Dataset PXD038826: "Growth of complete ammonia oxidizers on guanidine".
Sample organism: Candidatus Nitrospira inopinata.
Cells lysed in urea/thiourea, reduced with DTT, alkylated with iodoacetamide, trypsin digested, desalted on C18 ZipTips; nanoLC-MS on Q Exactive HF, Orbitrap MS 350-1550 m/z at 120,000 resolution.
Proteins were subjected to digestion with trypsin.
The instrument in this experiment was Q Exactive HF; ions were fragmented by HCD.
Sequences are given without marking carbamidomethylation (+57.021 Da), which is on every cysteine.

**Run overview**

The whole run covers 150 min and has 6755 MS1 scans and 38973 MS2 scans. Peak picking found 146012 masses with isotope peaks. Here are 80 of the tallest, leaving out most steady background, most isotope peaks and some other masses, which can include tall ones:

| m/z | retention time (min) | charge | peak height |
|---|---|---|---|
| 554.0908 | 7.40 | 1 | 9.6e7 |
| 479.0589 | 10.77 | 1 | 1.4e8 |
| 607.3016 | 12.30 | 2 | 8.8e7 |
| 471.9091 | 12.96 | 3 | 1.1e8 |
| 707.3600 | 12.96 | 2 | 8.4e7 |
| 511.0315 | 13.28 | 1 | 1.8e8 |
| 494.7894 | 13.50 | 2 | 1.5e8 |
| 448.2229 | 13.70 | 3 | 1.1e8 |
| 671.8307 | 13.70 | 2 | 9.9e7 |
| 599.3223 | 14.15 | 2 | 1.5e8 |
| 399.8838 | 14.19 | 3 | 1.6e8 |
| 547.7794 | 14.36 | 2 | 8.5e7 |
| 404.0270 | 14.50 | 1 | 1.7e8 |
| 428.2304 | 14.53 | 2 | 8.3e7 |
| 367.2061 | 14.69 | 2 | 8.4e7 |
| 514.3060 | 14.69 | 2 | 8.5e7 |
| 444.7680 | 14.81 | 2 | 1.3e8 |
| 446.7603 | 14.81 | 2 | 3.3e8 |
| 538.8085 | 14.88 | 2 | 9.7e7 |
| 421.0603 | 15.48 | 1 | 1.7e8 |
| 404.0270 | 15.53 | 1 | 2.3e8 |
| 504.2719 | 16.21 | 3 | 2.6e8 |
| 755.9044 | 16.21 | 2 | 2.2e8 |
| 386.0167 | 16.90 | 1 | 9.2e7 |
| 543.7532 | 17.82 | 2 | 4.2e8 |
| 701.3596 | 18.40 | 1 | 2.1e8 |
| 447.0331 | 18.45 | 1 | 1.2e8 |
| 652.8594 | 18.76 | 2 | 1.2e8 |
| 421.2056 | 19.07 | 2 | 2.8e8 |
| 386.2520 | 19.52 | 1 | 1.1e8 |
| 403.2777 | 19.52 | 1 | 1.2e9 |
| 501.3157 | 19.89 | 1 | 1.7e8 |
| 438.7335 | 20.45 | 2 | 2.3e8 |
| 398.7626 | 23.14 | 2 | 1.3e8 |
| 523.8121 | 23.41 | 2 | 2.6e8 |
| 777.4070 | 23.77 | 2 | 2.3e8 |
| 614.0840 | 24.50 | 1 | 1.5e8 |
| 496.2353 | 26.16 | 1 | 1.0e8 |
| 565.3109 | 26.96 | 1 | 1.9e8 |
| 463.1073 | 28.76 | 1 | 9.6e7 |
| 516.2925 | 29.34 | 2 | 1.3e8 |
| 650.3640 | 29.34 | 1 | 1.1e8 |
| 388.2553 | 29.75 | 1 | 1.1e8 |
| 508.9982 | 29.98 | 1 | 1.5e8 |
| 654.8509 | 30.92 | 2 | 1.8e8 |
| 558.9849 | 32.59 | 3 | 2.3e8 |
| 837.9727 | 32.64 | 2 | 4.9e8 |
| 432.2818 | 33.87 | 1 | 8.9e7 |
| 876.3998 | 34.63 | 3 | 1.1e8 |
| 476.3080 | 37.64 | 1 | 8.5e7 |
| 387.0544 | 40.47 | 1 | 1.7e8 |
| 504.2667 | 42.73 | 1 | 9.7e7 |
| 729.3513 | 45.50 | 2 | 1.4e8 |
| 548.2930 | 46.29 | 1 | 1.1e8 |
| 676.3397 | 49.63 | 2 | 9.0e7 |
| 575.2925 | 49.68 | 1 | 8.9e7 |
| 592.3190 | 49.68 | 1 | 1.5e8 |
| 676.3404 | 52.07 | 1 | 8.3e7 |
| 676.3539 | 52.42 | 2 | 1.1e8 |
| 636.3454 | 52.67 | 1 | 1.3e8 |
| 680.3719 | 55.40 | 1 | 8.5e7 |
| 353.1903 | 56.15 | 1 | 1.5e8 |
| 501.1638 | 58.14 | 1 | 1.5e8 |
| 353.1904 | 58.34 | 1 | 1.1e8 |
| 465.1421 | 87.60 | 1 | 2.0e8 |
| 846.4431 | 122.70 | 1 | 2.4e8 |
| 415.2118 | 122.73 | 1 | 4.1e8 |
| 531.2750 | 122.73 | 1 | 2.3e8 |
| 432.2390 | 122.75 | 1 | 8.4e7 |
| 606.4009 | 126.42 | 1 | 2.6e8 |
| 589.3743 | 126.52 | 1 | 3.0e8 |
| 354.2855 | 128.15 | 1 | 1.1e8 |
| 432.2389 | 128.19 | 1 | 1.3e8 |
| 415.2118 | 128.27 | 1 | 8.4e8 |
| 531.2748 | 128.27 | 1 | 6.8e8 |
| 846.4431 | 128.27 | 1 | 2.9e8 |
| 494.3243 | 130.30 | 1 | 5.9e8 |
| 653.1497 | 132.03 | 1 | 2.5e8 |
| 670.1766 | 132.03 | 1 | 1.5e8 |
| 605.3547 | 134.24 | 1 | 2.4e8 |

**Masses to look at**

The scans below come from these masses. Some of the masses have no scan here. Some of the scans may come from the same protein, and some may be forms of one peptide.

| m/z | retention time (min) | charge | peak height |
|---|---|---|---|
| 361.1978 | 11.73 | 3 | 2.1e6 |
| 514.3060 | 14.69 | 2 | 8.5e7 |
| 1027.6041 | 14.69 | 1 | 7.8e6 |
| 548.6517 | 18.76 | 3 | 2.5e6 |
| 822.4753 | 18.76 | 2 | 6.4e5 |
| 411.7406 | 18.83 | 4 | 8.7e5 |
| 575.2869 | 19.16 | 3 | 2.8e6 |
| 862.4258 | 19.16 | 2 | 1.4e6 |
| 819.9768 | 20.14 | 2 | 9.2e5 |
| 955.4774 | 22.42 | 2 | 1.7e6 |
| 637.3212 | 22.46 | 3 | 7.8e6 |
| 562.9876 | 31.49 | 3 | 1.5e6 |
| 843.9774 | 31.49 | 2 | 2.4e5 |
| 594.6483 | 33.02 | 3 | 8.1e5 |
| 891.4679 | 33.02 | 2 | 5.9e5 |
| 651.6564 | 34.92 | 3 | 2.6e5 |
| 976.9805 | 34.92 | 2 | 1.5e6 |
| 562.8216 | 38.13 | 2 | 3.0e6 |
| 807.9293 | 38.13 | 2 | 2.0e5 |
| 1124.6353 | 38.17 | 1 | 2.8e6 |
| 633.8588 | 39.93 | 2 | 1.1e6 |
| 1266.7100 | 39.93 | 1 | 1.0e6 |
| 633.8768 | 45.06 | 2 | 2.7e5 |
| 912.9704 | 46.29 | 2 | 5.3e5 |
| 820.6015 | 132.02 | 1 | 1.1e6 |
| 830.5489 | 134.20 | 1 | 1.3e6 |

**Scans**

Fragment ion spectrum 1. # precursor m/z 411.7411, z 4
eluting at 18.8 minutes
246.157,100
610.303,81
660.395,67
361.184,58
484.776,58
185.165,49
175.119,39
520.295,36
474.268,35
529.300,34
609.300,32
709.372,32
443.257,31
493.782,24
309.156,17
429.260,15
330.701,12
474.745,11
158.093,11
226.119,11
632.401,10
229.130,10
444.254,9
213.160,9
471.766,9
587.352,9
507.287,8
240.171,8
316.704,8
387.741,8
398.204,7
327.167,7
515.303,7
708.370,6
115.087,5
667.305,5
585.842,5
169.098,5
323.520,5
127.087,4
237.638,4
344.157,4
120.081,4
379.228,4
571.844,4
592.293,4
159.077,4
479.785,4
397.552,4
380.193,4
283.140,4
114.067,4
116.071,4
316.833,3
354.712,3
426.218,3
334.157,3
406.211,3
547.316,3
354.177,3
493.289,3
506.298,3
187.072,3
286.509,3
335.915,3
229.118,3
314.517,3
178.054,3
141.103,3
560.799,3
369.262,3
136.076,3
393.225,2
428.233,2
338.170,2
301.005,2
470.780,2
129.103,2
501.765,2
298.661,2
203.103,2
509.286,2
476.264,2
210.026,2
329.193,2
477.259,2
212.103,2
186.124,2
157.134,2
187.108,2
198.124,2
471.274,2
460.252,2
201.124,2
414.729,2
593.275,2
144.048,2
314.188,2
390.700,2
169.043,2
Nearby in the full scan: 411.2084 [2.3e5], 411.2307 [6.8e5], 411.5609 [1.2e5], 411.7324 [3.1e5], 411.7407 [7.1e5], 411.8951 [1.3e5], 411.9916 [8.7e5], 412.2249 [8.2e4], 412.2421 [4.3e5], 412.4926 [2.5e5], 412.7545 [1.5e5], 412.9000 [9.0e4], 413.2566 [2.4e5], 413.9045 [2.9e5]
Sequence: IVRGPHPQTAILDAR
Probability: 0.99
Competing matches: nothing close
Source protein: Sulfurtransferase (NITINOP_3274, A0A0S4L015, Candidatus Nitrospira)
Peak identities: y1 (175.119), y2 (246.157), y3 (361.184), y4 (474.268), y4^2+ (237.638), y5 (587.352), y8^2+ (444.254), b2 (213.160), b3 (369.262), b6 (660.395), b6^2+ (330.701), b7^2+ (379.228), b8^2+ (443.257), b9^2+ (493.782), b10^2+ (529.300), b11^2+ (585.842), y1-NH3 (158.093), y2-NH3 (229.130), y3-NH3 (344.157), b9-H2O^2+ (484.776), b10-H2O^2+ (520.295), a2 (185.165), a6 (632.401), internal DA-CO (159.077), internal DA (187.072), internal PQ-CO (198.124), internal LD-CO (201.124), internal PQ (226.119), internal LD (229.118), internal PQT-H2O (309.156), internal PQT (327.167), internal PQTA (398.204)

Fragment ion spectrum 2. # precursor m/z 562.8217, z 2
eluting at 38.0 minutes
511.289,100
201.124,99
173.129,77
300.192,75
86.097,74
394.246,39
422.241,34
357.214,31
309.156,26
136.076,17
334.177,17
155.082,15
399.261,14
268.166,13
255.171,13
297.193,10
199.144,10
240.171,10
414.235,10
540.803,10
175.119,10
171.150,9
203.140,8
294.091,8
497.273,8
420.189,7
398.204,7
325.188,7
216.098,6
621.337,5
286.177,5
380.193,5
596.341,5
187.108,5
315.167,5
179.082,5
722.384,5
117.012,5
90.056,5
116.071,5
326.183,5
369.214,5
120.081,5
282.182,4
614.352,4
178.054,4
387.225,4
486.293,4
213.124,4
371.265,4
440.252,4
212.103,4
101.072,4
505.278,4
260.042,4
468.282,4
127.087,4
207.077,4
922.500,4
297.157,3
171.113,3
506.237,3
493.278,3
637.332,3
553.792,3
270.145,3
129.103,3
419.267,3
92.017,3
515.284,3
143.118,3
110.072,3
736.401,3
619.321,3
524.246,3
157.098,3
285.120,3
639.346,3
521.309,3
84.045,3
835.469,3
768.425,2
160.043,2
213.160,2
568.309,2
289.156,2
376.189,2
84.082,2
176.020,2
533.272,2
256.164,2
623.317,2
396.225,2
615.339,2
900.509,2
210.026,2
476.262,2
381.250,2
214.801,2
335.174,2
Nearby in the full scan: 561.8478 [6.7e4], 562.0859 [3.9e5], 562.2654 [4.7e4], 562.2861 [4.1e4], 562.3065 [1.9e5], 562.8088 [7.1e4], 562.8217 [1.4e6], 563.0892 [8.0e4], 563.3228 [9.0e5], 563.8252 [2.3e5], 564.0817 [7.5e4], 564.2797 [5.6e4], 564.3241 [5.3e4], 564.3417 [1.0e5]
Sequence: SLVVSQPGPGIA
Probability: 0.99
Competing matches: nothing close
Source protein: Putative Efflux transporter, membrane fusion protein (NITINOP_0488, A0A0S4KQK5, Candidatus Nitrospira)
Peak identities: y1 (90.056), y2 (203.140), y4 (357.214), y5 (414.235), y6 (511.289), y7 (639.346), b2 (201.124), b3 (300.192), b4 (399.261), b5 (486.293), b6 (614.352), b8 (768.425), b10 (922.500), b3-H2O (282.182), b4-H2O (381.250), b5-H2O (468.282), b6-H2O (596.341), a2 (173.129), a4 (371.265), internal PG-CO (127.087), internal GI-CO (143.118), internal PG (155.082), internal GI (171.113), internal VV-CO (171.150), internal VS (187.108), internal VV (199.144), internal GPG (212.103), internal LV (213.160), internal SQ (216.098), internal PGI (268.166), internal VVS (286.177), internal VSQ-H2O (297.157), internal PGPG (309.156), internal VSQ (315.167), internal GPGI (325.188), internal QPGP (380.193), internal PGPGI (422.241), Q-NH3 immonium (84.045), L/I immonium (86.097), Q immonium (101.072)

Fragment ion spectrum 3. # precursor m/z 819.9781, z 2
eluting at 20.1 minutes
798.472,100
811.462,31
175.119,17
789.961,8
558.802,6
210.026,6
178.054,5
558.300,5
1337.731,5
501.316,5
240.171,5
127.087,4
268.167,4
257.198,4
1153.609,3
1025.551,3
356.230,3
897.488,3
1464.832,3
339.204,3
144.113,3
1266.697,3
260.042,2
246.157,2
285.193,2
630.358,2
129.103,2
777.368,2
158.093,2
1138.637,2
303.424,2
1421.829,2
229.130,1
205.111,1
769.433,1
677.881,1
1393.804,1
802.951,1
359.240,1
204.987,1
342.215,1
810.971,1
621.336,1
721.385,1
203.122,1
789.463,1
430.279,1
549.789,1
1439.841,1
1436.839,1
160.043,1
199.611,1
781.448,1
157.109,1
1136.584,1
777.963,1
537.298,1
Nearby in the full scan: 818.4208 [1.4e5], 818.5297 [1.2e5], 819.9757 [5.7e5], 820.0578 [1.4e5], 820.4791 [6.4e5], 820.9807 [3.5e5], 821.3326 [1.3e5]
Sequence: (carb)-KIALQQQREAALAR
Probability: 0.65
Competing matches: K(carb)IALQQQREAALAR (0.20); anything else (0.15)
The peaks do not settle the modification site.
Source protein: Putative Efflux transporter, membrane fusion protein (NITINOP_0488, A0A0S4KQK5, Candidatus Nitrospira), if the peptide is right
Peak identities for the leading candidate: y1 (175.119), y2 (246.157), y3 (359.240), y4 (430.279), y5 (501.316), y6 (630.358), y12^2+ (677.881), b2 (285.193), b3 (356.230), b9 (1138.637), b12 (1393.804), b13 (1464.832), y1-H2O (157.109), y1-NH3 (158.093), y2-NH3 (229.130), y3-NH3 (342.215), y7-NH3 (769.433), y8-NH3 (897.488), y9-NH3 (1025.551), y10-NH3 (1153.609), y11-NH3 (1266.697), y12-NH3 (1337.731), b2-NH3 (268.167), b3-NH3 (339.204), a1 (144.113), a2 (257.198), a13 (1436.839), p-H2O^2+ (810.971), p-NH3^2+ (811.462)

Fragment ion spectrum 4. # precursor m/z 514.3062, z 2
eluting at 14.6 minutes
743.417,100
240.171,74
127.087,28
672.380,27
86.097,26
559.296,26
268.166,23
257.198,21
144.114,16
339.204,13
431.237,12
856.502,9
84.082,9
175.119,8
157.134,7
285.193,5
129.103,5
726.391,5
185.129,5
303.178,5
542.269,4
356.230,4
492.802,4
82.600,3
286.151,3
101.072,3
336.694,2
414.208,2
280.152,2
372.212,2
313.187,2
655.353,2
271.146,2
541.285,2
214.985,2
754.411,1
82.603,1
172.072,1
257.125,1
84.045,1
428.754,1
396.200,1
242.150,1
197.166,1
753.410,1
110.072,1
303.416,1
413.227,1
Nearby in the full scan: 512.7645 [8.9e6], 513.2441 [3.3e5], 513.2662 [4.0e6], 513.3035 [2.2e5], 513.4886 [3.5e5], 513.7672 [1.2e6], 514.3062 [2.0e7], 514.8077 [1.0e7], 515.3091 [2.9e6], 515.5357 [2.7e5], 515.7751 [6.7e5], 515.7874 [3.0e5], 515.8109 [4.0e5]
Sequence: K(carb)IALQQQR
Probability: 0.85
Competing matches: anything else (0.15)
Source protein: Putative Efflux transporter, membrane fusion protein (NITINOP_0488, A0A0S4KQK5, Candidatus Nitrospira)
Peak identities: y1 (175.119), y2 (303.178), y3 (431.237), y4 (559.296), y4^2+ (280.152), y5 (672.380), y5^2+ (336.694), y6 (743.417), y6^2+ (372.212), y7 (856.502), y7^2+ (428.754), b2 (285.193), b3 (356.230), y2-NH3 (286.151), y3-H2O (413.227), y3-NH3 (414.208), y4-H2O (541.285), y4-NH3 (542.269), y5-NH3 (655.353), y6-NH3 (726.391), b2-NH3 (268.166), b3-NH3 (339.204), a1 (144.114), a2 (257.198), internal IA-CO (157.134), internal IA (185.129), internal LQ (242.150), internal QQ (257.125), internal ALQ (313.187), Q-NH3 immonium (84.045), L/I immonium (86.097), Q immonium (101.072)

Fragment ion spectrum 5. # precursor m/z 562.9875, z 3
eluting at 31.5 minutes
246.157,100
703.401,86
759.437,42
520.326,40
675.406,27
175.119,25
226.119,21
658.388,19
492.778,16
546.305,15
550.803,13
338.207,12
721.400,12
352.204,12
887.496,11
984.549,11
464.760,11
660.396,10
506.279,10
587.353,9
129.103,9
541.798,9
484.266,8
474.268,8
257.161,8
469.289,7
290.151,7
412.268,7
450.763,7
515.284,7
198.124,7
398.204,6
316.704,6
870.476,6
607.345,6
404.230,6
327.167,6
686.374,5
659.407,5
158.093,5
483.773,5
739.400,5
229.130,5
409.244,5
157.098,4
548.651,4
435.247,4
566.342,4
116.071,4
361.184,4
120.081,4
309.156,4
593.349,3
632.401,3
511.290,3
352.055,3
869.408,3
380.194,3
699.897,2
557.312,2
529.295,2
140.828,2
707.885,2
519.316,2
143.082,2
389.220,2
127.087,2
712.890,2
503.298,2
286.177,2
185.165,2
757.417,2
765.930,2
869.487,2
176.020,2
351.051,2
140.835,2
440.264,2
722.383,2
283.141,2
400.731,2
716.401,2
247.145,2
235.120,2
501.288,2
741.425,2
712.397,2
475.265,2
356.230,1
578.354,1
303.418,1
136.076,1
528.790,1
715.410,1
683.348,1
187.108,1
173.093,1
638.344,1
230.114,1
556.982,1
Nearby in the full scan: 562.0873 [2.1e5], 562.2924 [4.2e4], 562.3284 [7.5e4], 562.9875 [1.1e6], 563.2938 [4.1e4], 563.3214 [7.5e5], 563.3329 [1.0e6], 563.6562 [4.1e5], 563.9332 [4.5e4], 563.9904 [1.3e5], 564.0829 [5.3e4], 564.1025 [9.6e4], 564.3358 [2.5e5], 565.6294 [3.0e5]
Against scan 1, the neutral mass is about 43.01 Da heavier. The peaks in common include scan 1's y1, y2, y3, y4 and y5. Moved by the same mass, divided by the ion's charge: that scan's b3 to 412.268, b6 to 703.401, b6^2+ to 352.204, b7^2+ to 400.731, b8^2+ to 464.760.
Sequence: (carb)-IVRGPHPQTAILDAR
Probability: 0.90
Competing matches: nothing close
Source protein: Sulfurtransferase (NITINOP_3274, A0A0S4L015, Candidatus Nitrospira)
Peak identities: y1 (175.119), y2 (246.157), y3 (361.184), y4 (474.268), y5 (587.353), y6 (658.388), y7 (759.437), y8 (887.496), y9 (984.549), y9^2+ (492.778), y12^2+ (638.344), y13^2+ (716.401), y14^2+ (765.930), b1 (157.098), b3 (412.268), b4 (469.289), b5 (566.342), b6 (703.401), b6^2+ (352.204), b7^2+ (400.731), b8^2+ (464.760), b9^2+ (515.284), b10^2+ (550.803), b11^2+ (607.345), b13^2+ (721.400), y1-NH3 (158.093), y2-NH3 (229.130), y7-H2O (741.425), y8-H2O (869.487), y8-NH3 (870.476), y8-H2O^2+ (435.247), y9-H2O^2+ (483.773), y9-NH3^2+ (484.266), y13-NH3^2+ (707.885), y14-NH3^2+ (757.417), b3-NH3^2+ (198.124), b6-NH3 (686.374), b9-H2O^2+ (506.279), b10-H2O^2+ (541.798), b13-H2O^2+ (712.397), b13-NH3^2+ (712.890), a1 (129.103), a6 (675.406), p-H2O^3+ (556.982), p-NH3^3+ (557.312), internal TA (173.093), internal PQ (226.119), internal QT (230.114), internal PH (235.120), internal TAI (286.177), internal PQT-H2O (309.156), internal PQT (327.167), internal PQTA (398.204), internal PQTAI (511.290)

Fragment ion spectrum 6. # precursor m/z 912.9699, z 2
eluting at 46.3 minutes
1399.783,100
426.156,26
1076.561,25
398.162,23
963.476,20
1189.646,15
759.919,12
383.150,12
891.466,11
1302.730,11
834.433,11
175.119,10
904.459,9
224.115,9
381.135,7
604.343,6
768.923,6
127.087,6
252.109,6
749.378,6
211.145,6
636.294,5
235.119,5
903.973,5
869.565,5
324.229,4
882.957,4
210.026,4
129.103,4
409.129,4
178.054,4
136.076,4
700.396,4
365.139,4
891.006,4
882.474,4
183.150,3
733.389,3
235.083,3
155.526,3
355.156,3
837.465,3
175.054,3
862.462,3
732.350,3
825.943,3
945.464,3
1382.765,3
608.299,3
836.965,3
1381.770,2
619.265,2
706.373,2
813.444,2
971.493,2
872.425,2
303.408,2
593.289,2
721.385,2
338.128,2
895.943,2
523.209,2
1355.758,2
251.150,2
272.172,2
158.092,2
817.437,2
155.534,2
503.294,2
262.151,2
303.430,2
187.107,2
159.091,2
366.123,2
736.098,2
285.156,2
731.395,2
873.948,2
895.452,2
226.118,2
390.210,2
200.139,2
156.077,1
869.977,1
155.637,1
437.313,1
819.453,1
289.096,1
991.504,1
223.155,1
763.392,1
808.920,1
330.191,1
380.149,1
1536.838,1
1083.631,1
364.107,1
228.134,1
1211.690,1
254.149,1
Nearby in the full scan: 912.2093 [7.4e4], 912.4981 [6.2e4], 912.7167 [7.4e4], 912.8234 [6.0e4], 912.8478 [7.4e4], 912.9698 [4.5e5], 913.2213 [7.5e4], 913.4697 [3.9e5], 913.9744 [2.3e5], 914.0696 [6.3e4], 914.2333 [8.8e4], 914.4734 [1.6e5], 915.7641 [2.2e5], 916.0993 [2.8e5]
Sequence: (carb)-MNHPLLIETETLQSR
Probability: 0.90
Competing matches: nothing close
Source protein: Sulfurtransferase (NITINOP_3274, A0A0S4L015, Candidatus Nitrospira)
Peak identities: y1 (175.119), y2 (262.151), y3 (390.210), y4 (503.294), y5 (604.343), y6 (733.389), y7 (834.433), y8 (963.476), y9 (1076.561), y10 (1189.646), y11 (1302.730), y12 (1399.783), y12^2+ (700.396), y13 (1536.838), y13^2+ (768.923), y14^2+ (825.943), b1 (175.054), b2 (289.096), b3 (426.156), b4 (523.209), b5 (636.294), b6 (749.378), b7 (862.462), b8 (991.504), y1-NH3 (158.092), y8-H2O (945.464), y12-H2O (1381.770), y12-NH3 (1382.765), y13-H2O^2+ (759.919), y14-NH3^2+ (817.437), b3-NH3 (409.129), b5-NH3 (619.265), b6-NH3 (732.350), a3 (398.162), a5 (608.299), a6 (721.385), p-NH3^2+ (904.459), internal PL-CO (183.150), internal PL (211.145), internal NH-CO (224.115), internal HP (235.119), internal NH (252.109), internal PLL (324.229), internal PLLI (437.313)

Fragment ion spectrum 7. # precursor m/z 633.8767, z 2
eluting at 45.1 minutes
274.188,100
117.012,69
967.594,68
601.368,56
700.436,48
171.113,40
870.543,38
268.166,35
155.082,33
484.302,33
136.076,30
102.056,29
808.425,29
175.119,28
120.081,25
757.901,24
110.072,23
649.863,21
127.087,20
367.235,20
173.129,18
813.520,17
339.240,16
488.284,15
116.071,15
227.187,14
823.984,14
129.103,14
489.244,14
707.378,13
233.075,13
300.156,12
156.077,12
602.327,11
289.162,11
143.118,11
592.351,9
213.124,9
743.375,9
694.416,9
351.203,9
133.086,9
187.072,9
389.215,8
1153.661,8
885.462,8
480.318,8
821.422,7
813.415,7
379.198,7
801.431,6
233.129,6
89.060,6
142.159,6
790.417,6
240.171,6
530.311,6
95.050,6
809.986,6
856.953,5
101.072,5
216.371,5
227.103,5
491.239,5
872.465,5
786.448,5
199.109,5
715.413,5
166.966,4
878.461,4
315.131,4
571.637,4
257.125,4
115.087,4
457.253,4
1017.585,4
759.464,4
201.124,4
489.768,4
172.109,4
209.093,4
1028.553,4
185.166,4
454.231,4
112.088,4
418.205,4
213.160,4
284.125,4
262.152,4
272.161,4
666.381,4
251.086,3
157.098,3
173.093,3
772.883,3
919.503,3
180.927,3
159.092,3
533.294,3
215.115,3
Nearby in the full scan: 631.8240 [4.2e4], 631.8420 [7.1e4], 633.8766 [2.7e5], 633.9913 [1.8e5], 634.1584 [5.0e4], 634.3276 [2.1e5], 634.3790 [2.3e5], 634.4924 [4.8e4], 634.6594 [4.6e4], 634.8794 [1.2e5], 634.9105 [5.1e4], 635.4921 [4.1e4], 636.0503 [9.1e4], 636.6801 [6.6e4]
Sequence: LGEPGLVIVDVR
Probability: 0.99
Competing matches: nothing close
Source protein: Sulfurtransferase (NITINOP_3274, A0A0S4L015, Candidatus Nitrospira)
Peak identities: y1 (175.119), y2 (274.188), y3 (389.215), y4 (488.284), y5 (601.368), y6 (700.436), y7 (813.520), y8 (870.543), y9 (967.594), y9^2+ (484.302), y11 (1153.661), b2 (171.113), b3 (300.156), b5 (454.231), b7 (666.381), b4-H2O (379.198), a2 (143.118), a3 (272.161), internal PGL (268.166), internal GEP (284.125), internal PGLV (367.235), internal PGLVI (480.318), E immonium (102.056), R-NH3 immonium (112.088)

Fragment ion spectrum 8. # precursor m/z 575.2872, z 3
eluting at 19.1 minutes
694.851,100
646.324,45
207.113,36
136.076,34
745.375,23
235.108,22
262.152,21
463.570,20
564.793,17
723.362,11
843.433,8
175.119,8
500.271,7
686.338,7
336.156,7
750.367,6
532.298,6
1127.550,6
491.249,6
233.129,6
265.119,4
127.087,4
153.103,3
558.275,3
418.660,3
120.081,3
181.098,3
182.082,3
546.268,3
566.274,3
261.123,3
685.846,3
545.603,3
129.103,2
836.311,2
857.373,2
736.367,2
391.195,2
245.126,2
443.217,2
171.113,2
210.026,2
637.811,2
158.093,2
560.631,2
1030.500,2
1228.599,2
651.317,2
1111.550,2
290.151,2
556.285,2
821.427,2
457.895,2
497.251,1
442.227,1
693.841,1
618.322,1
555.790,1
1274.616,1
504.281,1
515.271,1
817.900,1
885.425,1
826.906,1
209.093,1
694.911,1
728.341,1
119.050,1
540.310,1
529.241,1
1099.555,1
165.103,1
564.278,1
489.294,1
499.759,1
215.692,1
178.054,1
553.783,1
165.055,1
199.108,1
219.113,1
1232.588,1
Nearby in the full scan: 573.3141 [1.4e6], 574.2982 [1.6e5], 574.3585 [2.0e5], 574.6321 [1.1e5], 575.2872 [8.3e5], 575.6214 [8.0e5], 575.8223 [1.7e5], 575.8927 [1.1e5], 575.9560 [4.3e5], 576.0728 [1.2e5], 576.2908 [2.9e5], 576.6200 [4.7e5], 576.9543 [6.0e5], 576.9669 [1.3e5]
Sequence: AYTPYERPQNIESR
Probability: 0.99
Competing matches: nothing close
Source protein: Putative Efflux transporter, membrane fusion protein (NITINOP_0488, A0A0S4KQK5, Candidatus Nitrospira)
Peak identities: y1 (175.119), y2 (262.152), y3 (391.195), y4 (504.281), y5 (618.322), y7 (843.433), y8^2+ (500.271), y9^2+ (564.793), y10^2+ (646.324), y11^2+ (694.851), y11^3+ (463.570), y12^2+ (745.375), y12^3+ (497.251), y13^2+ (826.906), b2 (235.108), b3 (336.156), y1-NH3 (158.093), y2-NH3 (245.126), y9-NH3 (1111.550), y9-H2O^2+ (555.790), y9-NH3^2+ (556.285), y10-NH3 (1274.616), y10-NH3^2+ (637.811), y11-H2O^2+ (685.846), y11-NH3^2+ (686.338), y12-H2O^2+ (736.367), y13-H2O^2+ (817.900), a2 (207.113), internal TP-CO (171.113), internal TP-H2O (181.098), internal TP (199.108), internal PY-CO (233.129), internal PY (261.123), internal YT (265.119), internal PYER (546.268), Y immonium (136.076)

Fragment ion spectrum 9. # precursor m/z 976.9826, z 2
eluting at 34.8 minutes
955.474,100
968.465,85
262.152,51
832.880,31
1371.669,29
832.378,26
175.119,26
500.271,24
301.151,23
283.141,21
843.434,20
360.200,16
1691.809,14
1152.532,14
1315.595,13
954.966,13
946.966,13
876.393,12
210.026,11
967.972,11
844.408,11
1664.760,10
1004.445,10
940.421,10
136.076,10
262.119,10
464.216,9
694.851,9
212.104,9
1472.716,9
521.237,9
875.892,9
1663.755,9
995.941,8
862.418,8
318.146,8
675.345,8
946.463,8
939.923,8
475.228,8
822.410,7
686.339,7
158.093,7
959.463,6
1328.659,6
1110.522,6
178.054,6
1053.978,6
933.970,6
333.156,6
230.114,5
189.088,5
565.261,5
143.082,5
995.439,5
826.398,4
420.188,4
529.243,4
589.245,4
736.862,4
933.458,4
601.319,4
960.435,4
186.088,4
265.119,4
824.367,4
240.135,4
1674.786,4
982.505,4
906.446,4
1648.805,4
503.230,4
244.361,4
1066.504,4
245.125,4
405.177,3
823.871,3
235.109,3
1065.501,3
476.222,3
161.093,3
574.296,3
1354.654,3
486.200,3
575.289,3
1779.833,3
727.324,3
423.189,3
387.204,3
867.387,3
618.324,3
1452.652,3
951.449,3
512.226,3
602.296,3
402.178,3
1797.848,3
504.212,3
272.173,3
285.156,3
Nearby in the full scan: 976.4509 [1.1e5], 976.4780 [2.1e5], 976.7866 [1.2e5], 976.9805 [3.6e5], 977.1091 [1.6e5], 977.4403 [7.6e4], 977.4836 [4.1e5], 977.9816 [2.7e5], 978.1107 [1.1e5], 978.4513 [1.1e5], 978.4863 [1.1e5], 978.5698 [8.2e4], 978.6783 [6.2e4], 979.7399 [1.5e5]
Compared with scan 8, this peptide measures about 229.11 Da heavier. Shared peaks include that scan's y1, y2, y5, y7, y8^2+ and y11^2+. Shifted by that mass: that scan's b2 to 464.216 (b4 here), b3 to 565.261 (b5 here).
Sequence: (carb)-VSAYTPYERPQNIESR
Probability: 0.90
Competing matches: nothing close
Source protein: Putative Efflux transporter, membrane fusion protein (NITINOP_0488, A0A0S4KQK5, Candidatus Nitrospira)
Peak identities: y1 (175.119), y2 (262.152), y5 (618.324), y7 (843.434), y8^2+ (500.271), y11^2+ (694.851), y14^2+ (862.418), b1 (143.082), b2 (230.114), b3 (301.151), b4 (464.216), b5 (565.261), b9 (1110.522), b14 (1691.809), y1-NH3 (158.093), y2-NH3 (245.125), y8-NH3 (982.505), y11-NH3 (1371.669), y11-NH3^2+ (686.339), y12-NH3 (1472.716), y12-NH3^2+ (736.862), b2-H2O (212.104), b3-H2O (283.141), b14-NH3 (1674.786), p-H2O^2+ (967.972), p-NH3^2+ (968.465), internal AY (235.109), internal YT (265.119), internal SAYT (423.189), Y immonium (136.076)

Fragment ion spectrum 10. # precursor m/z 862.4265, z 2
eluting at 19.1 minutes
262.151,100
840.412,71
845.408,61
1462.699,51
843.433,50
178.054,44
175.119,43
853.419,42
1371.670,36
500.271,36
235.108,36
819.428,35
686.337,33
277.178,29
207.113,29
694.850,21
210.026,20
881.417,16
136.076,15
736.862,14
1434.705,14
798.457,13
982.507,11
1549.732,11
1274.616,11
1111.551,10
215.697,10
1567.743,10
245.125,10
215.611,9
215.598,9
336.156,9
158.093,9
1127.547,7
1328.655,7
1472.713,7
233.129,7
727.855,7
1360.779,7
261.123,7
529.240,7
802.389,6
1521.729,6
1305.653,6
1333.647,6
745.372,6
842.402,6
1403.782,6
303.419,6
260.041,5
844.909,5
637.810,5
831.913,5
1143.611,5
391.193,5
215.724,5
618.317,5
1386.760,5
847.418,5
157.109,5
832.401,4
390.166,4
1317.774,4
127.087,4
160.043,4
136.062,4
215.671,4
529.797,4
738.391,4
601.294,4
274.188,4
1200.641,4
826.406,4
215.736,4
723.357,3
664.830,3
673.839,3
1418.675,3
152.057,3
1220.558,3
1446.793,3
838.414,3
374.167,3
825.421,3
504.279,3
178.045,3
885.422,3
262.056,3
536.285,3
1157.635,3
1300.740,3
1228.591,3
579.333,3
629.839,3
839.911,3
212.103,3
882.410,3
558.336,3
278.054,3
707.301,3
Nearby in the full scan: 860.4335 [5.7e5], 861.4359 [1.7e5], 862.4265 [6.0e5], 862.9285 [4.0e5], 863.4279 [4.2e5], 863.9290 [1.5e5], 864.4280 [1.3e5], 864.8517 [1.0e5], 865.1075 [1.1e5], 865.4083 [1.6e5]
The same neutral mass as scan 8, in a different charge state and at about the same time. Shared peaks include that scan's y2, y3, y4, y5, y7, y8^2+, y11^2+ and y12^2+.
Sequence: AYTPYERPQNIESR
Probability: 0.99
Competing matches: nothing close
Source protein: Putative Efflux transporter, membrane fusion protein (NITINOP_0488, A0A0S4KQK5, Candidatus Nitrospira)
Peak identities: y1 (175.119), y2 (262.151), y3 (391.193), y4 (504.279), y5 (618.317), y7 (843.433), y8^2+ (500.271), y11^2+ (694.850), y12^2+ (745.372), b2 (235.108), b3 (336.156), b7 (881.417), b11 (1333.647), b12 (1462.699), b13 (1549.732), y1-H2O (157.109), y1-NH3 (158.093), y2-NH3 (245.125), y3-NH3 (374.167), y5-NH3 (601.294), y7-H2O (825.421), y7-NH3 (826.406), y8-NH3 (982.507), y9-NH3 (1111.551), y10-NH3 (1274.616), y10-NH3^2+ (637.810), y11-NH3 (1371.670), y11-NH3^2+ (686.337), y12-NH3 (1472.713), y12-NH3^2+ (736.862), b6-H2O (707.301), a2 (207.113), a11 (1305.653), a12 (1434.705), a13 (1521.729), p-H2O^2+ (853.419), internal PY-CO (233.129), internal PY (261.123), internal PYE (390.166), Y immonium (136.076)

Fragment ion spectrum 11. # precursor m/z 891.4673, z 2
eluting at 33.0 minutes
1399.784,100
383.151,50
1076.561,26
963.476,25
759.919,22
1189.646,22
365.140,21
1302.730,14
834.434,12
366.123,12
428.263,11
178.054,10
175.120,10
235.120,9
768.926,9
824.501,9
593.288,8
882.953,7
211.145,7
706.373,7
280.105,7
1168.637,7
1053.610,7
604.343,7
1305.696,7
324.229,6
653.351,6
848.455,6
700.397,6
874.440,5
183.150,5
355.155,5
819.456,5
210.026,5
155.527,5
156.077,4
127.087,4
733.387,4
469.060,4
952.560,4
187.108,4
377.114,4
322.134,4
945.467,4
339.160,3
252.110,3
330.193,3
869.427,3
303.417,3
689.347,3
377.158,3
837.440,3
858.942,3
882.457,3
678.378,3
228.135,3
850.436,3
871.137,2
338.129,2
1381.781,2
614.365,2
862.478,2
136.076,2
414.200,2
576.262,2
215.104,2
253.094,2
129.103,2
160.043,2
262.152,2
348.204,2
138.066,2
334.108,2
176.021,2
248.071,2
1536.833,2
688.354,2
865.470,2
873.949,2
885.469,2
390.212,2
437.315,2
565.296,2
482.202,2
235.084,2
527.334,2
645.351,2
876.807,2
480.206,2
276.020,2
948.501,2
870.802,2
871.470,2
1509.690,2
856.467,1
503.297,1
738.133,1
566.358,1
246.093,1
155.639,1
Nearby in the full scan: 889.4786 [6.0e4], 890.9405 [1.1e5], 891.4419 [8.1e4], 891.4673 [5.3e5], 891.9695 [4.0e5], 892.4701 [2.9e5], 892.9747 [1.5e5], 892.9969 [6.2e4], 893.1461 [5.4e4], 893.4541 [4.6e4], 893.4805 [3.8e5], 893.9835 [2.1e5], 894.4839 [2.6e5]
Relative to scan 6, the neutral mass is about 43.01 Da lighter. Recurring here: that scan's y8, y9, y10, y11, y12, y12^2+, y13 and y13^2+. Shifted by that mass: that scan's b2 to 246.093, b3 to 383.151, b4 to 480.206, b5 to 593.288, b6 to 706.373.
Sequence: MNHPLLIETETLQSR
Probability: 0.99
Competing matches: nothing close
Source protein: Sulfurtransferase (NITINOP_3274, A0A0S4L015, Candidatus Nitrospira)
Peak identities: y1 (175.120), y2 (262.152), y3 (390.212), y4 (503.297), y5 (604.343), y6 (733.387), y7 (834.434), y8 (963.476), y9 (1076.561), y10 (1189.646), y11 (1302.730), y12 (1399.784), y12^2+ (700.397), y13 (1536.833), y13^2+ (768.926), b2 (246.093), b3 (383.151), b4 (480.206), b5 (593.288), b6 (706.373), b7 (819.456), b8 (948.501), y8-H2O (945.467), y12-H2O (1381.781), y13-H2O^2+ (759.919), b3-H2O (365.140), b3-NH3 (366.123), b5-NH3 (576.262), b6-NH3 (689.347), a3 (355.155), a5 (565.296), a6 (678.378), p-H2O^2+ (882.457), p-NH3^2+ (882.953), internal PL-CO (183.150), internal PL (211.145), internal HP (235.120), internal NH (252.110), internal PLL (324.229), internal HPL (348.204), internal PLLI (437.315), internal PLLIE (566.358)

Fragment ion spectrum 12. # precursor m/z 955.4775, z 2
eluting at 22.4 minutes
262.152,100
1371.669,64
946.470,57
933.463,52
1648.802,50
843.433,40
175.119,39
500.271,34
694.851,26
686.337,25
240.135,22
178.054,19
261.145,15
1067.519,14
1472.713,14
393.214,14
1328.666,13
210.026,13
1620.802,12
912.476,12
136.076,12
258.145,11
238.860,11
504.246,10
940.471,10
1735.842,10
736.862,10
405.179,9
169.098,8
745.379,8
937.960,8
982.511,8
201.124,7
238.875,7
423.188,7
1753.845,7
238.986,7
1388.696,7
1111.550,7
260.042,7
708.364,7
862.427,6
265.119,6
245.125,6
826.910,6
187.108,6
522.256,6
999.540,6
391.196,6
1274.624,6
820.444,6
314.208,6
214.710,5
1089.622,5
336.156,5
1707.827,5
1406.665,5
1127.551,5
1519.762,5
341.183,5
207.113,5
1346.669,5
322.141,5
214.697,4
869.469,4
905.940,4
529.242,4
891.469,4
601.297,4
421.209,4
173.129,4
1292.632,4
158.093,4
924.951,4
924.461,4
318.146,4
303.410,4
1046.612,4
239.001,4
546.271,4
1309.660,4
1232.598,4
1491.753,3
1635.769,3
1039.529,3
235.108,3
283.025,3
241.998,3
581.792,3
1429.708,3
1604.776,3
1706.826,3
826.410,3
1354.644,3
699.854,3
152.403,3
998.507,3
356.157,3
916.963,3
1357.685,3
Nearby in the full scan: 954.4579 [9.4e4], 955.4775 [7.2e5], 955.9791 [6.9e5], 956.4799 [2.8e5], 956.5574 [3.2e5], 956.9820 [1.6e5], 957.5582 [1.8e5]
Relative to scan 9, the neutral mass is about 43.01 Da lighter. Recurring here: scan 9's y1, y2, y7, y8^2+, y11^2+ and y14^2+. Shifted by that mass: that scan's b2 to 187.108, b3 to 258.145, b4 to 421.209, b5 to 522.256, b9 to 1067.519.
Sequence: VSAYTPYERPQNIESR
Probability: 0.99
Competing matches: nothing close
Source protein: Putative Efflux transporter, membrane fusion protein (NITINOP_0488, A0A0S4KQK5, Candidatus Nitrospira)
Peak identities: y1 (175.119), y2 (262.152), y3 (391.196), y7 (843.433), y8 (999.540), y8^2+ (500.271), y11 (1388.696), y11^2+ (694.851), y12^2+ (745.379), y13^2+ (826.910), y14^2+ (862.427), y15^2+ (905.940), b2 (187.108), b3 (258.145), b4 (421.209), b5 (522.256), b9 (1067.519), b11 (1292.632), b12 (1406.665), b13 (1519.762), b14 (1648.802), b15 (1735.842), y1-NH3 (158.093), y2-NH3 (245.125), y7-NH3 (826.410), y8-NH3 (982.511), y9-NH3 (1111.550), y11-NH3 (1371.669), y11-NH3^2+ (686.337), y12-NH3 (1472.713), y12-NH3^2+ (736.862), y13-NH3 (1635.769), y14-NH3 (1706.826), b2-H2O (169.098), b3-H2O (240.135), b5-H2O (504.246), b6-H2O (601.297), b11-H2O (1274.624), a4 (393.214), a9 (1039.529), a14 (1620.802), p-H2O^2+ (946.470), internal AY-CO (207.113), internal AY (235.108), internal YT (265.119), internal AYT-H2O (318.146), internal SAY (322.141), internal AYT (336.156), internal SAYT (423.188), internal PYER (546.271), Y immonium (136.076), y14-NH3 iso1 (1707.827)

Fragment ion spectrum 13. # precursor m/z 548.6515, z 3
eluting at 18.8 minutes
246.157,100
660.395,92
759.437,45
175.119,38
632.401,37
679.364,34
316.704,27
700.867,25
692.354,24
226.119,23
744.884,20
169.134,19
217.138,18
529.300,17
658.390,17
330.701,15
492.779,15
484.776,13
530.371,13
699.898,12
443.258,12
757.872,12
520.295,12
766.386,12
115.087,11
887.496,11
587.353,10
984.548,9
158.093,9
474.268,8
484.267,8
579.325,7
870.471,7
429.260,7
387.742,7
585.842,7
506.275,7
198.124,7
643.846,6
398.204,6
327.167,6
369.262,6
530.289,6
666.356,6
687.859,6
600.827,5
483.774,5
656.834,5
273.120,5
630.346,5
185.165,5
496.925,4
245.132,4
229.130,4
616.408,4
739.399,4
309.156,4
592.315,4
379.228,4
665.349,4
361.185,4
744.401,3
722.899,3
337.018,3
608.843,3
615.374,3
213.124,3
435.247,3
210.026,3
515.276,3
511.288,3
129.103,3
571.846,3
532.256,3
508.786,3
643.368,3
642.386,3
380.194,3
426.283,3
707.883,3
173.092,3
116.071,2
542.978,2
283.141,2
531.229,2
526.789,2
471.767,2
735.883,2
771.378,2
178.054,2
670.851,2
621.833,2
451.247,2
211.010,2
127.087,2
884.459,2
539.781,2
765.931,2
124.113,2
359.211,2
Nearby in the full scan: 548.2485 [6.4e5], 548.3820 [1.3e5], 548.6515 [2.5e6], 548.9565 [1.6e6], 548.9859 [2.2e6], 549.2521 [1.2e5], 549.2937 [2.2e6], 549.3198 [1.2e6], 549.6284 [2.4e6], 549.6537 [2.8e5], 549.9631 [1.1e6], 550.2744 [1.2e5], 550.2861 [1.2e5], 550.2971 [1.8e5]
Same neutral mass as scan 1, in a different charge state and at about the same time. Shared peaks include scan 1's b8^2+, b10^2+, b11^2+, y1, y2, y3, y4 and y5.
Sequence: IVRGPHPQTAILDAR
Probability: 0.99
Competing matches: nothing close
Source protein: Sulfurtransferase (NITINOP_3274, A0A0S4L015, Candidatus Nitrospira)
Peak identities: y1 (175.119), y2 (246.157), y3 (361.185), y4 (474.268), y5 (587.353), y6 (658.390), y7 (759.437), y8 (887.496), y9 (984.548), y9^2+ (492.779), y14^2+ (765.931), b3 (369.262), b4 (426.283), b6 (660.395), b6^2+ (330.701), b7^2+ (379.228), b8^2+ (443.258), b10^2+ (529.300), b11^2+ (585.842), b12^2+ (642.386), b13^2+ (699.898), y1-NH3 (158.093), y2-NH3 (229.130), y8-NH3 (870.471), y8-H2O^2+ (435.247), y9-H2O^2+ (483.774), y9-NH3^2+ (484.267), y11-H2O^2+ (600.827), y13-NH3^2+ (707.883), b6-NH3 (643.368), b9-H2O^2+ (484.776), b10-H2O^2+ (520.295), a2 (185.165), a6 (632.401), p-NH3^3+ (542.978), internal TA (173.092), internal PQ-CO (198.124), internal PQ (226.119), internal PQT-H2O (309.156), internal PQT (327.167), internal PQTA (398.204), internal PQTAI (511.288)

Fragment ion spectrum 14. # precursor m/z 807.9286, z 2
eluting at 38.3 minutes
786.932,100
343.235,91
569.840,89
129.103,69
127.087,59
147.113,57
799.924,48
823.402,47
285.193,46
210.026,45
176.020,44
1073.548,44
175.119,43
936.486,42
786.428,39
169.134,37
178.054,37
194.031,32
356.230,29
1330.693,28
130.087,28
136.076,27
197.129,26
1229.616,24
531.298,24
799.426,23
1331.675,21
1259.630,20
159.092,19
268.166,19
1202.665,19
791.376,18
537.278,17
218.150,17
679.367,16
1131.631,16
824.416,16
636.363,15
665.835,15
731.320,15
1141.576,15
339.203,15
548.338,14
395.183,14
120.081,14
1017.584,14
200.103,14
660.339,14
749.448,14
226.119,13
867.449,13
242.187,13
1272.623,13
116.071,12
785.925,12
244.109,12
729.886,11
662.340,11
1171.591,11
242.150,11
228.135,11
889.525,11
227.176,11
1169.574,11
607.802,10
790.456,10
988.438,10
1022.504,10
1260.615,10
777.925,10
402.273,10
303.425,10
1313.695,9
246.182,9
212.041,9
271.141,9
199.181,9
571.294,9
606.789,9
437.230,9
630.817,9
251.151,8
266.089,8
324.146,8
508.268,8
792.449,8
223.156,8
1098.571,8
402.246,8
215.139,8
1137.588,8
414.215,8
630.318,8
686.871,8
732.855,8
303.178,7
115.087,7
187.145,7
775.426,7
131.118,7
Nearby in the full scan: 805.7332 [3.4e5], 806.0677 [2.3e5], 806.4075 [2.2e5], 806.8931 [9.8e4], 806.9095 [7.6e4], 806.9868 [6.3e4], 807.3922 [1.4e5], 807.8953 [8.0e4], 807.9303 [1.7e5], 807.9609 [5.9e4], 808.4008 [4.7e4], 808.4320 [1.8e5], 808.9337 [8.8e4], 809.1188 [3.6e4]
Sequence: LK(carb)AWHIYEGMPVK
Probability: 0.70
Competing matches: (carb)-LKAWHIYEGMPVK (0.15); anything else (0.15)
The peaks do not settle the modification site.
Source protein: Putative Efflux transporter, membrane fusion protein (NITINOP_0488, A0A0S4KQK5, Candidatus Nitrospira)
Peak identities for the leading candidate: y1 (147.113), y2 (246.182), y3 (343.235), y5 (531.298), y6 (660.339), y7 (823.402), y8 (936.486), y9 (1073.548), y9^2+ (537.278), y10 (1259.630), y10^2+ (630.318), y11^2+ (665.835), b2 (285.193), b3 (356.230), b5 (679.367), b6 (792.449), b9 (1141.576), b9^2+ (571.294), b10 (1272.623), y1-H2O (129.103), y1-NH3 (130.087), b2-NH3 (268.166), b3-NH3 (339.203), b5-NH3 (662.340), b6-NH3 (775.426), internal AWH (395.183), internal HIY (414.215), internal WHI (437.230), internal AWHI (508.268), Y immonium (136.076), W immonium (159.092), y10^2+ iso1 (630.817)

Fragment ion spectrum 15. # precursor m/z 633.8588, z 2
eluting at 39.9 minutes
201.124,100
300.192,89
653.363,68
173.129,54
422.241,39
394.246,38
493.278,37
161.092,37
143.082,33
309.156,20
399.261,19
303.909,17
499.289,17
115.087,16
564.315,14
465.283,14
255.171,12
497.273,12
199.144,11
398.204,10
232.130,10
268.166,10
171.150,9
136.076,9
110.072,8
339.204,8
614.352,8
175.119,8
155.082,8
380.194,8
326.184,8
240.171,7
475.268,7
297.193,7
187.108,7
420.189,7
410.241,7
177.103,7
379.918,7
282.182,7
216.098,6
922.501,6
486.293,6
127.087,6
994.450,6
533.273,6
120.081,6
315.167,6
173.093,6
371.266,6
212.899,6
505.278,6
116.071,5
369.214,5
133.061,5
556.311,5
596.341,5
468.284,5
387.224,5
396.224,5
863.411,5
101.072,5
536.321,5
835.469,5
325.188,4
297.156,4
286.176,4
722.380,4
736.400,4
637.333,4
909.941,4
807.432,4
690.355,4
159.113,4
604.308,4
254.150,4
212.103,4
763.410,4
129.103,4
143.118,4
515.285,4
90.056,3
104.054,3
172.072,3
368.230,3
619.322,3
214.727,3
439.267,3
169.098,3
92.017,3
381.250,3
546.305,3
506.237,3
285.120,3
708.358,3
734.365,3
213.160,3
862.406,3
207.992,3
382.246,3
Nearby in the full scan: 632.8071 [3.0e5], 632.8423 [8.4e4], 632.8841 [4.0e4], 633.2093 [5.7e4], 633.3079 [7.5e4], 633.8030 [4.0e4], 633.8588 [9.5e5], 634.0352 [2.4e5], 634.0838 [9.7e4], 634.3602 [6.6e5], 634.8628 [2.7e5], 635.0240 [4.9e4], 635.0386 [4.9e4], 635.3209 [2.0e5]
Relative to scan 2, the neutral mass is about 142.07 Da heavier. The peaks in common include scan 2's b2, b3, b4, b5, b6, b10 and y1. Shifted by that mass: that scan's y4 to 499.289 (y6 here), y5 to 556.311 (y7 here), y6 to 653.363 (y8 here).
Sequence: SLVVSQPGPGIAAA
Probability: 0.99
Competing matches: nothing close
Source protein: Putative Efflux transporter, membrane fusion protein (NITINOP_0488, A0A0S4KQK5, Candidatus Nitrospira)
Peak identities: y1 (90.056), y2 (161.092), y3 (232.130), y6 (499.289), y7 (556.311), y8 (653.363), b2 (201.124), b3 (300.192), b4 (399.261), b5 (486.293), b6 (614.352), b10 (922.501), y2-H2O (143.082), b3-H2O (282.182), b4-H2O (381.250), b5-H2O (468.284), b6-H2O (596.341), a2 (173.129), a4 (371.266), internal PG-CO (127.087), internal PG (155.082), internal VS-CO (159.113), internal VS-H2O (169.098), internal VV-CO (171.150), internal VS (187.108), internal VV (199.144), internal GPG (212.103), internal LV (213.160), internal SQ (216.098), internal PGI (268.166), internal VVS (286.176), internal VSQ-H2O (297.156), internal PGPG (309.156), internal VSQ (315.167), internal GPGI (325.188), internal PGIA (339.204), internal QPGP (380.194), internal PGIAA (410.241), internal PGPGI (422.241), internal PGPGIA (493.278), Q immonium (101.072)

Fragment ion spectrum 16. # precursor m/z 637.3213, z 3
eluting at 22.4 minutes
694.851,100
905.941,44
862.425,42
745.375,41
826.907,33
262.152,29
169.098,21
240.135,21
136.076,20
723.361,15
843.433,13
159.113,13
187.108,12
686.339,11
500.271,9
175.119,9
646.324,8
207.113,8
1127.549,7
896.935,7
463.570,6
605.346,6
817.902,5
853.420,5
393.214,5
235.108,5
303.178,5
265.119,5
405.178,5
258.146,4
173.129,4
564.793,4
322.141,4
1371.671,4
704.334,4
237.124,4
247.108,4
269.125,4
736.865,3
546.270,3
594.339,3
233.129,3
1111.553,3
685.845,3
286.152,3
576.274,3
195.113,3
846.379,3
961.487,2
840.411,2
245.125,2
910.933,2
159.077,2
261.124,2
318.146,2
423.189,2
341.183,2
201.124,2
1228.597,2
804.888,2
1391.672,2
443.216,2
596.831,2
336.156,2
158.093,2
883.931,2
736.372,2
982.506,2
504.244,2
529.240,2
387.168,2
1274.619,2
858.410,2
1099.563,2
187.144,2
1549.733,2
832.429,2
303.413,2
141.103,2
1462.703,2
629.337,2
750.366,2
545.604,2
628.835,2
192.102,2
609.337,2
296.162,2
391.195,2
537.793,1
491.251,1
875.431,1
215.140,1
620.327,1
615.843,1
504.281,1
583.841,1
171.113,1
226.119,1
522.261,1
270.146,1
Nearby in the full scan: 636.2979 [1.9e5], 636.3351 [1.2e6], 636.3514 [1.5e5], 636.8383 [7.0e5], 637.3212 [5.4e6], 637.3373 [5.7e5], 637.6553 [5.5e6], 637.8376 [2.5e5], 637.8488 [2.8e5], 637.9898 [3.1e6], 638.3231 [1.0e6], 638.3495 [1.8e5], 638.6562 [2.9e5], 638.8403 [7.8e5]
The same neutral mass as scan 12, in a different charge state and at about the same time. Shared peaks include that scan's y3, y7, y8^2+, y11^2+, y12^2+, y13^2+, y14^2+ and y15^2+.
Sequence: VSAYTPYERPQNIESR
Probability: 0.99
Competing matches: nothing close
Source protein: Putative Efflux transporter, membrane fusion protein (NITINOP_0488, A0A0S4KQK5, Candidatus Nitrospira)
Peak identities: y1 (175.119), y2 (262.152), y3 (391.195), y4 (504.281), y7 (843.433), y8^2+ (500.271), y9^2+ (564.793), y10^2+ (646.324), y11^2+ (694.851), y12^2+ (745.375), y13^2+ (826.907), y14^2+ (862.425), y15^2+ (905.941), b2 (187.108), b3 (258.146), b5 (522.261), y1-NH3 (158.093), y2-NH3 (245.125), y8-NH3 (982.506), y9-NH3 (1111.553), y11-NH3 (1371.671), y11-H2O^2+ (685.845), y11-NH3^2+ (686.339), y12-H2O^2+ (736.372), y12-NH3^2+ (736.865), y13-H2O^2+ (817.902), y14-H2O^2+ (853.420), y15-H2O^2+ (896.935), b2-H2O (169.098), b3-H2O (240.135), b5-H2O (504.244), b11-H2O (1274.619), a2 (159.113), internal SA (159.077), internal AY-CO (207.113), internal PQ (226.119), internal PY-CO (233.129), internal AY (235.108), internal YT-CO (237.124), internal YT-H2O (247.108), internal PY (261.124), internal YT (265.119), internal ER (286.152), internal AYT-H2O (318.146), internal SAY (322.141), internal AYT (336.156), internal SAYT (423.189), internal PYER (546.270), Y immonium (136.076)

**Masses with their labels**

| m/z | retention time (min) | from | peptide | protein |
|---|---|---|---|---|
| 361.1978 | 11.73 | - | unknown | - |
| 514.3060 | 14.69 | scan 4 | K(carb)IALQQQR | Putative Efflux transporter, membrane fusion protein (A0A0S4KQK5) |
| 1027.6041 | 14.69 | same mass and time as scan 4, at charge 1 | K(carb)IALQQQR | Putative Efflux transporter, membrane fusion protein (A0A0S4KQK5) |
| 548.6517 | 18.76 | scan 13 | IVRGPHPQTAILDAR | Sulfurtransferase (A0A0S4L015) |
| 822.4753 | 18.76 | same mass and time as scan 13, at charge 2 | IVRGPHPQTAILDAR | Sulfurtransferase (A0A0S4L015) |
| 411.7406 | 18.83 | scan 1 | IVRGPHPQTAILDAR | Sulfurtransferase (A0A0S4L015) |
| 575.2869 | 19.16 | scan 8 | AYTPYERPQNIESR | Putative Efflux transporter, membrane fusion protein (A0A0S4KQK5) |
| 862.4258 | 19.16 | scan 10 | AYTPYERPQNIESR | Putative Efflux transporter, membrane fusion protein (A0A0S4KQK5) |
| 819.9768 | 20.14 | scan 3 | (carb)-KIALQQQREAALAR (uncertain) | Putative Efflux transporter, membrane fusion protein (A0A0S4KQK5), if the peptide is right |
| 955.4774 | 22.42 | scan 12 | VSAYTPYERPQNIESR | Putative Efflux transporter, membrane fusion protein (A0A0S4KQK5) |
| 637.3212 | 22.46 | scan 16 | VSAYTPYERPQNIESR | Putative Efflux transporter, membrane fusion protein (A0A0S4KQK5) |
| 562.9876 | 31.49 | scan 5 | (carb)-IVRGPHPQTAILDAR | Sulfurtransferase (A0A0S4L015) |
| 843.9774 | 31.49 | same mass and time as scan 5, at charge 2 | (carb)-IVRGPHPQTAILDAR | Sulfurtransferase (A0A0S4L015) |
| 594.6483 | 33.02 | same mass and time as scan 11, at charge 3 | MNHPLLIETETLQSR | Sulfurtransferase (A0A0S4L015) |
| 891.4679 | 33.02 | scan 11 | MNHPLLIETETLQSR | Sulfurtransferase (A0A0S4L015) |
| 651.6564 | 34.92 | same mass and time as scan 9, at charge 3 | (carb)-VSAYTPYERPQNIESR | Putative Efflux transporter, membrane fusion protein (A0A0S4KQK5) |
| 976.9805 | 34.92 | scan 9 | (carb)-VSAYTPYERPQNIESR | Putative Efflux transporter, membrane fusion protein (A0A0S4KQK5) |
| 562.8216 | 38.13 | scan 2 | SLVVSQPGPGIA | Putative Efflux transporter, membrane fusion protein (A0A0S4KQK5) |
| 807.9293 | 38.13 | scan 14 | LK(carb)AWHIYEGMPVK (site uncertain) | Putative Efflux transporter, membrane fusion protein (A0A0S4KQK5) |
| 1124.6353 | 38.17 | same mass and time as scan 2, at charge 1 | SLVVSQPGPGIA | Putative Efflux transporter, membrane fusion protein (A0A0S4KQK5) |
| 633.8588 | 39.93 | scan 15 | SLVVSQPGPGIAAA | Putative Efflux transporter, membrane fusion protein (A0A0S4KQK5) |
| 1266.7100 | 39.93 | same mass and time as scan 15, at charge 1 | SLVVSQPGPGIAAA | Putative Efflux transporter, membrane fusion protein (A0A0S4KQK5) |
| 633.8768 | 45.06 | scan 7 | LGEPGLVIVDVR | Sulfurtransferase (A0A0S4L015) |
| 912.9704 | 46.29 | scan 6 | (carb)-MNHPLLIETETLQSR | Sulfurtransferase (A0A0S4L015) |
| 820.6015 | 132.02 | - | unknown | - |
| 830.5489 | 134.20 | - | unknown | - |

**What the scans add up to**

- Scans 1, 5, 6, 7, 11 and 13: 3 peptides of Sulfurtransferase (NITINOP_3274, A0A0S4L015, Candidatus Nitrospira). These scans cover residues 1-27 and 157-171 of its 292 residues.
- Scans 2, 4, 8, 9, 10, 12, 14, 15 and 16: 6 peptides of Putative Efflux transporter, membrane fusion protein (NITINOP_0488, A0A0S4KQK5, Candidatus Nitrospira). These scans cover residues 12-25, 81-96, 101-113 and 141-148 of its 480 residues. Scan 3 may belong here too.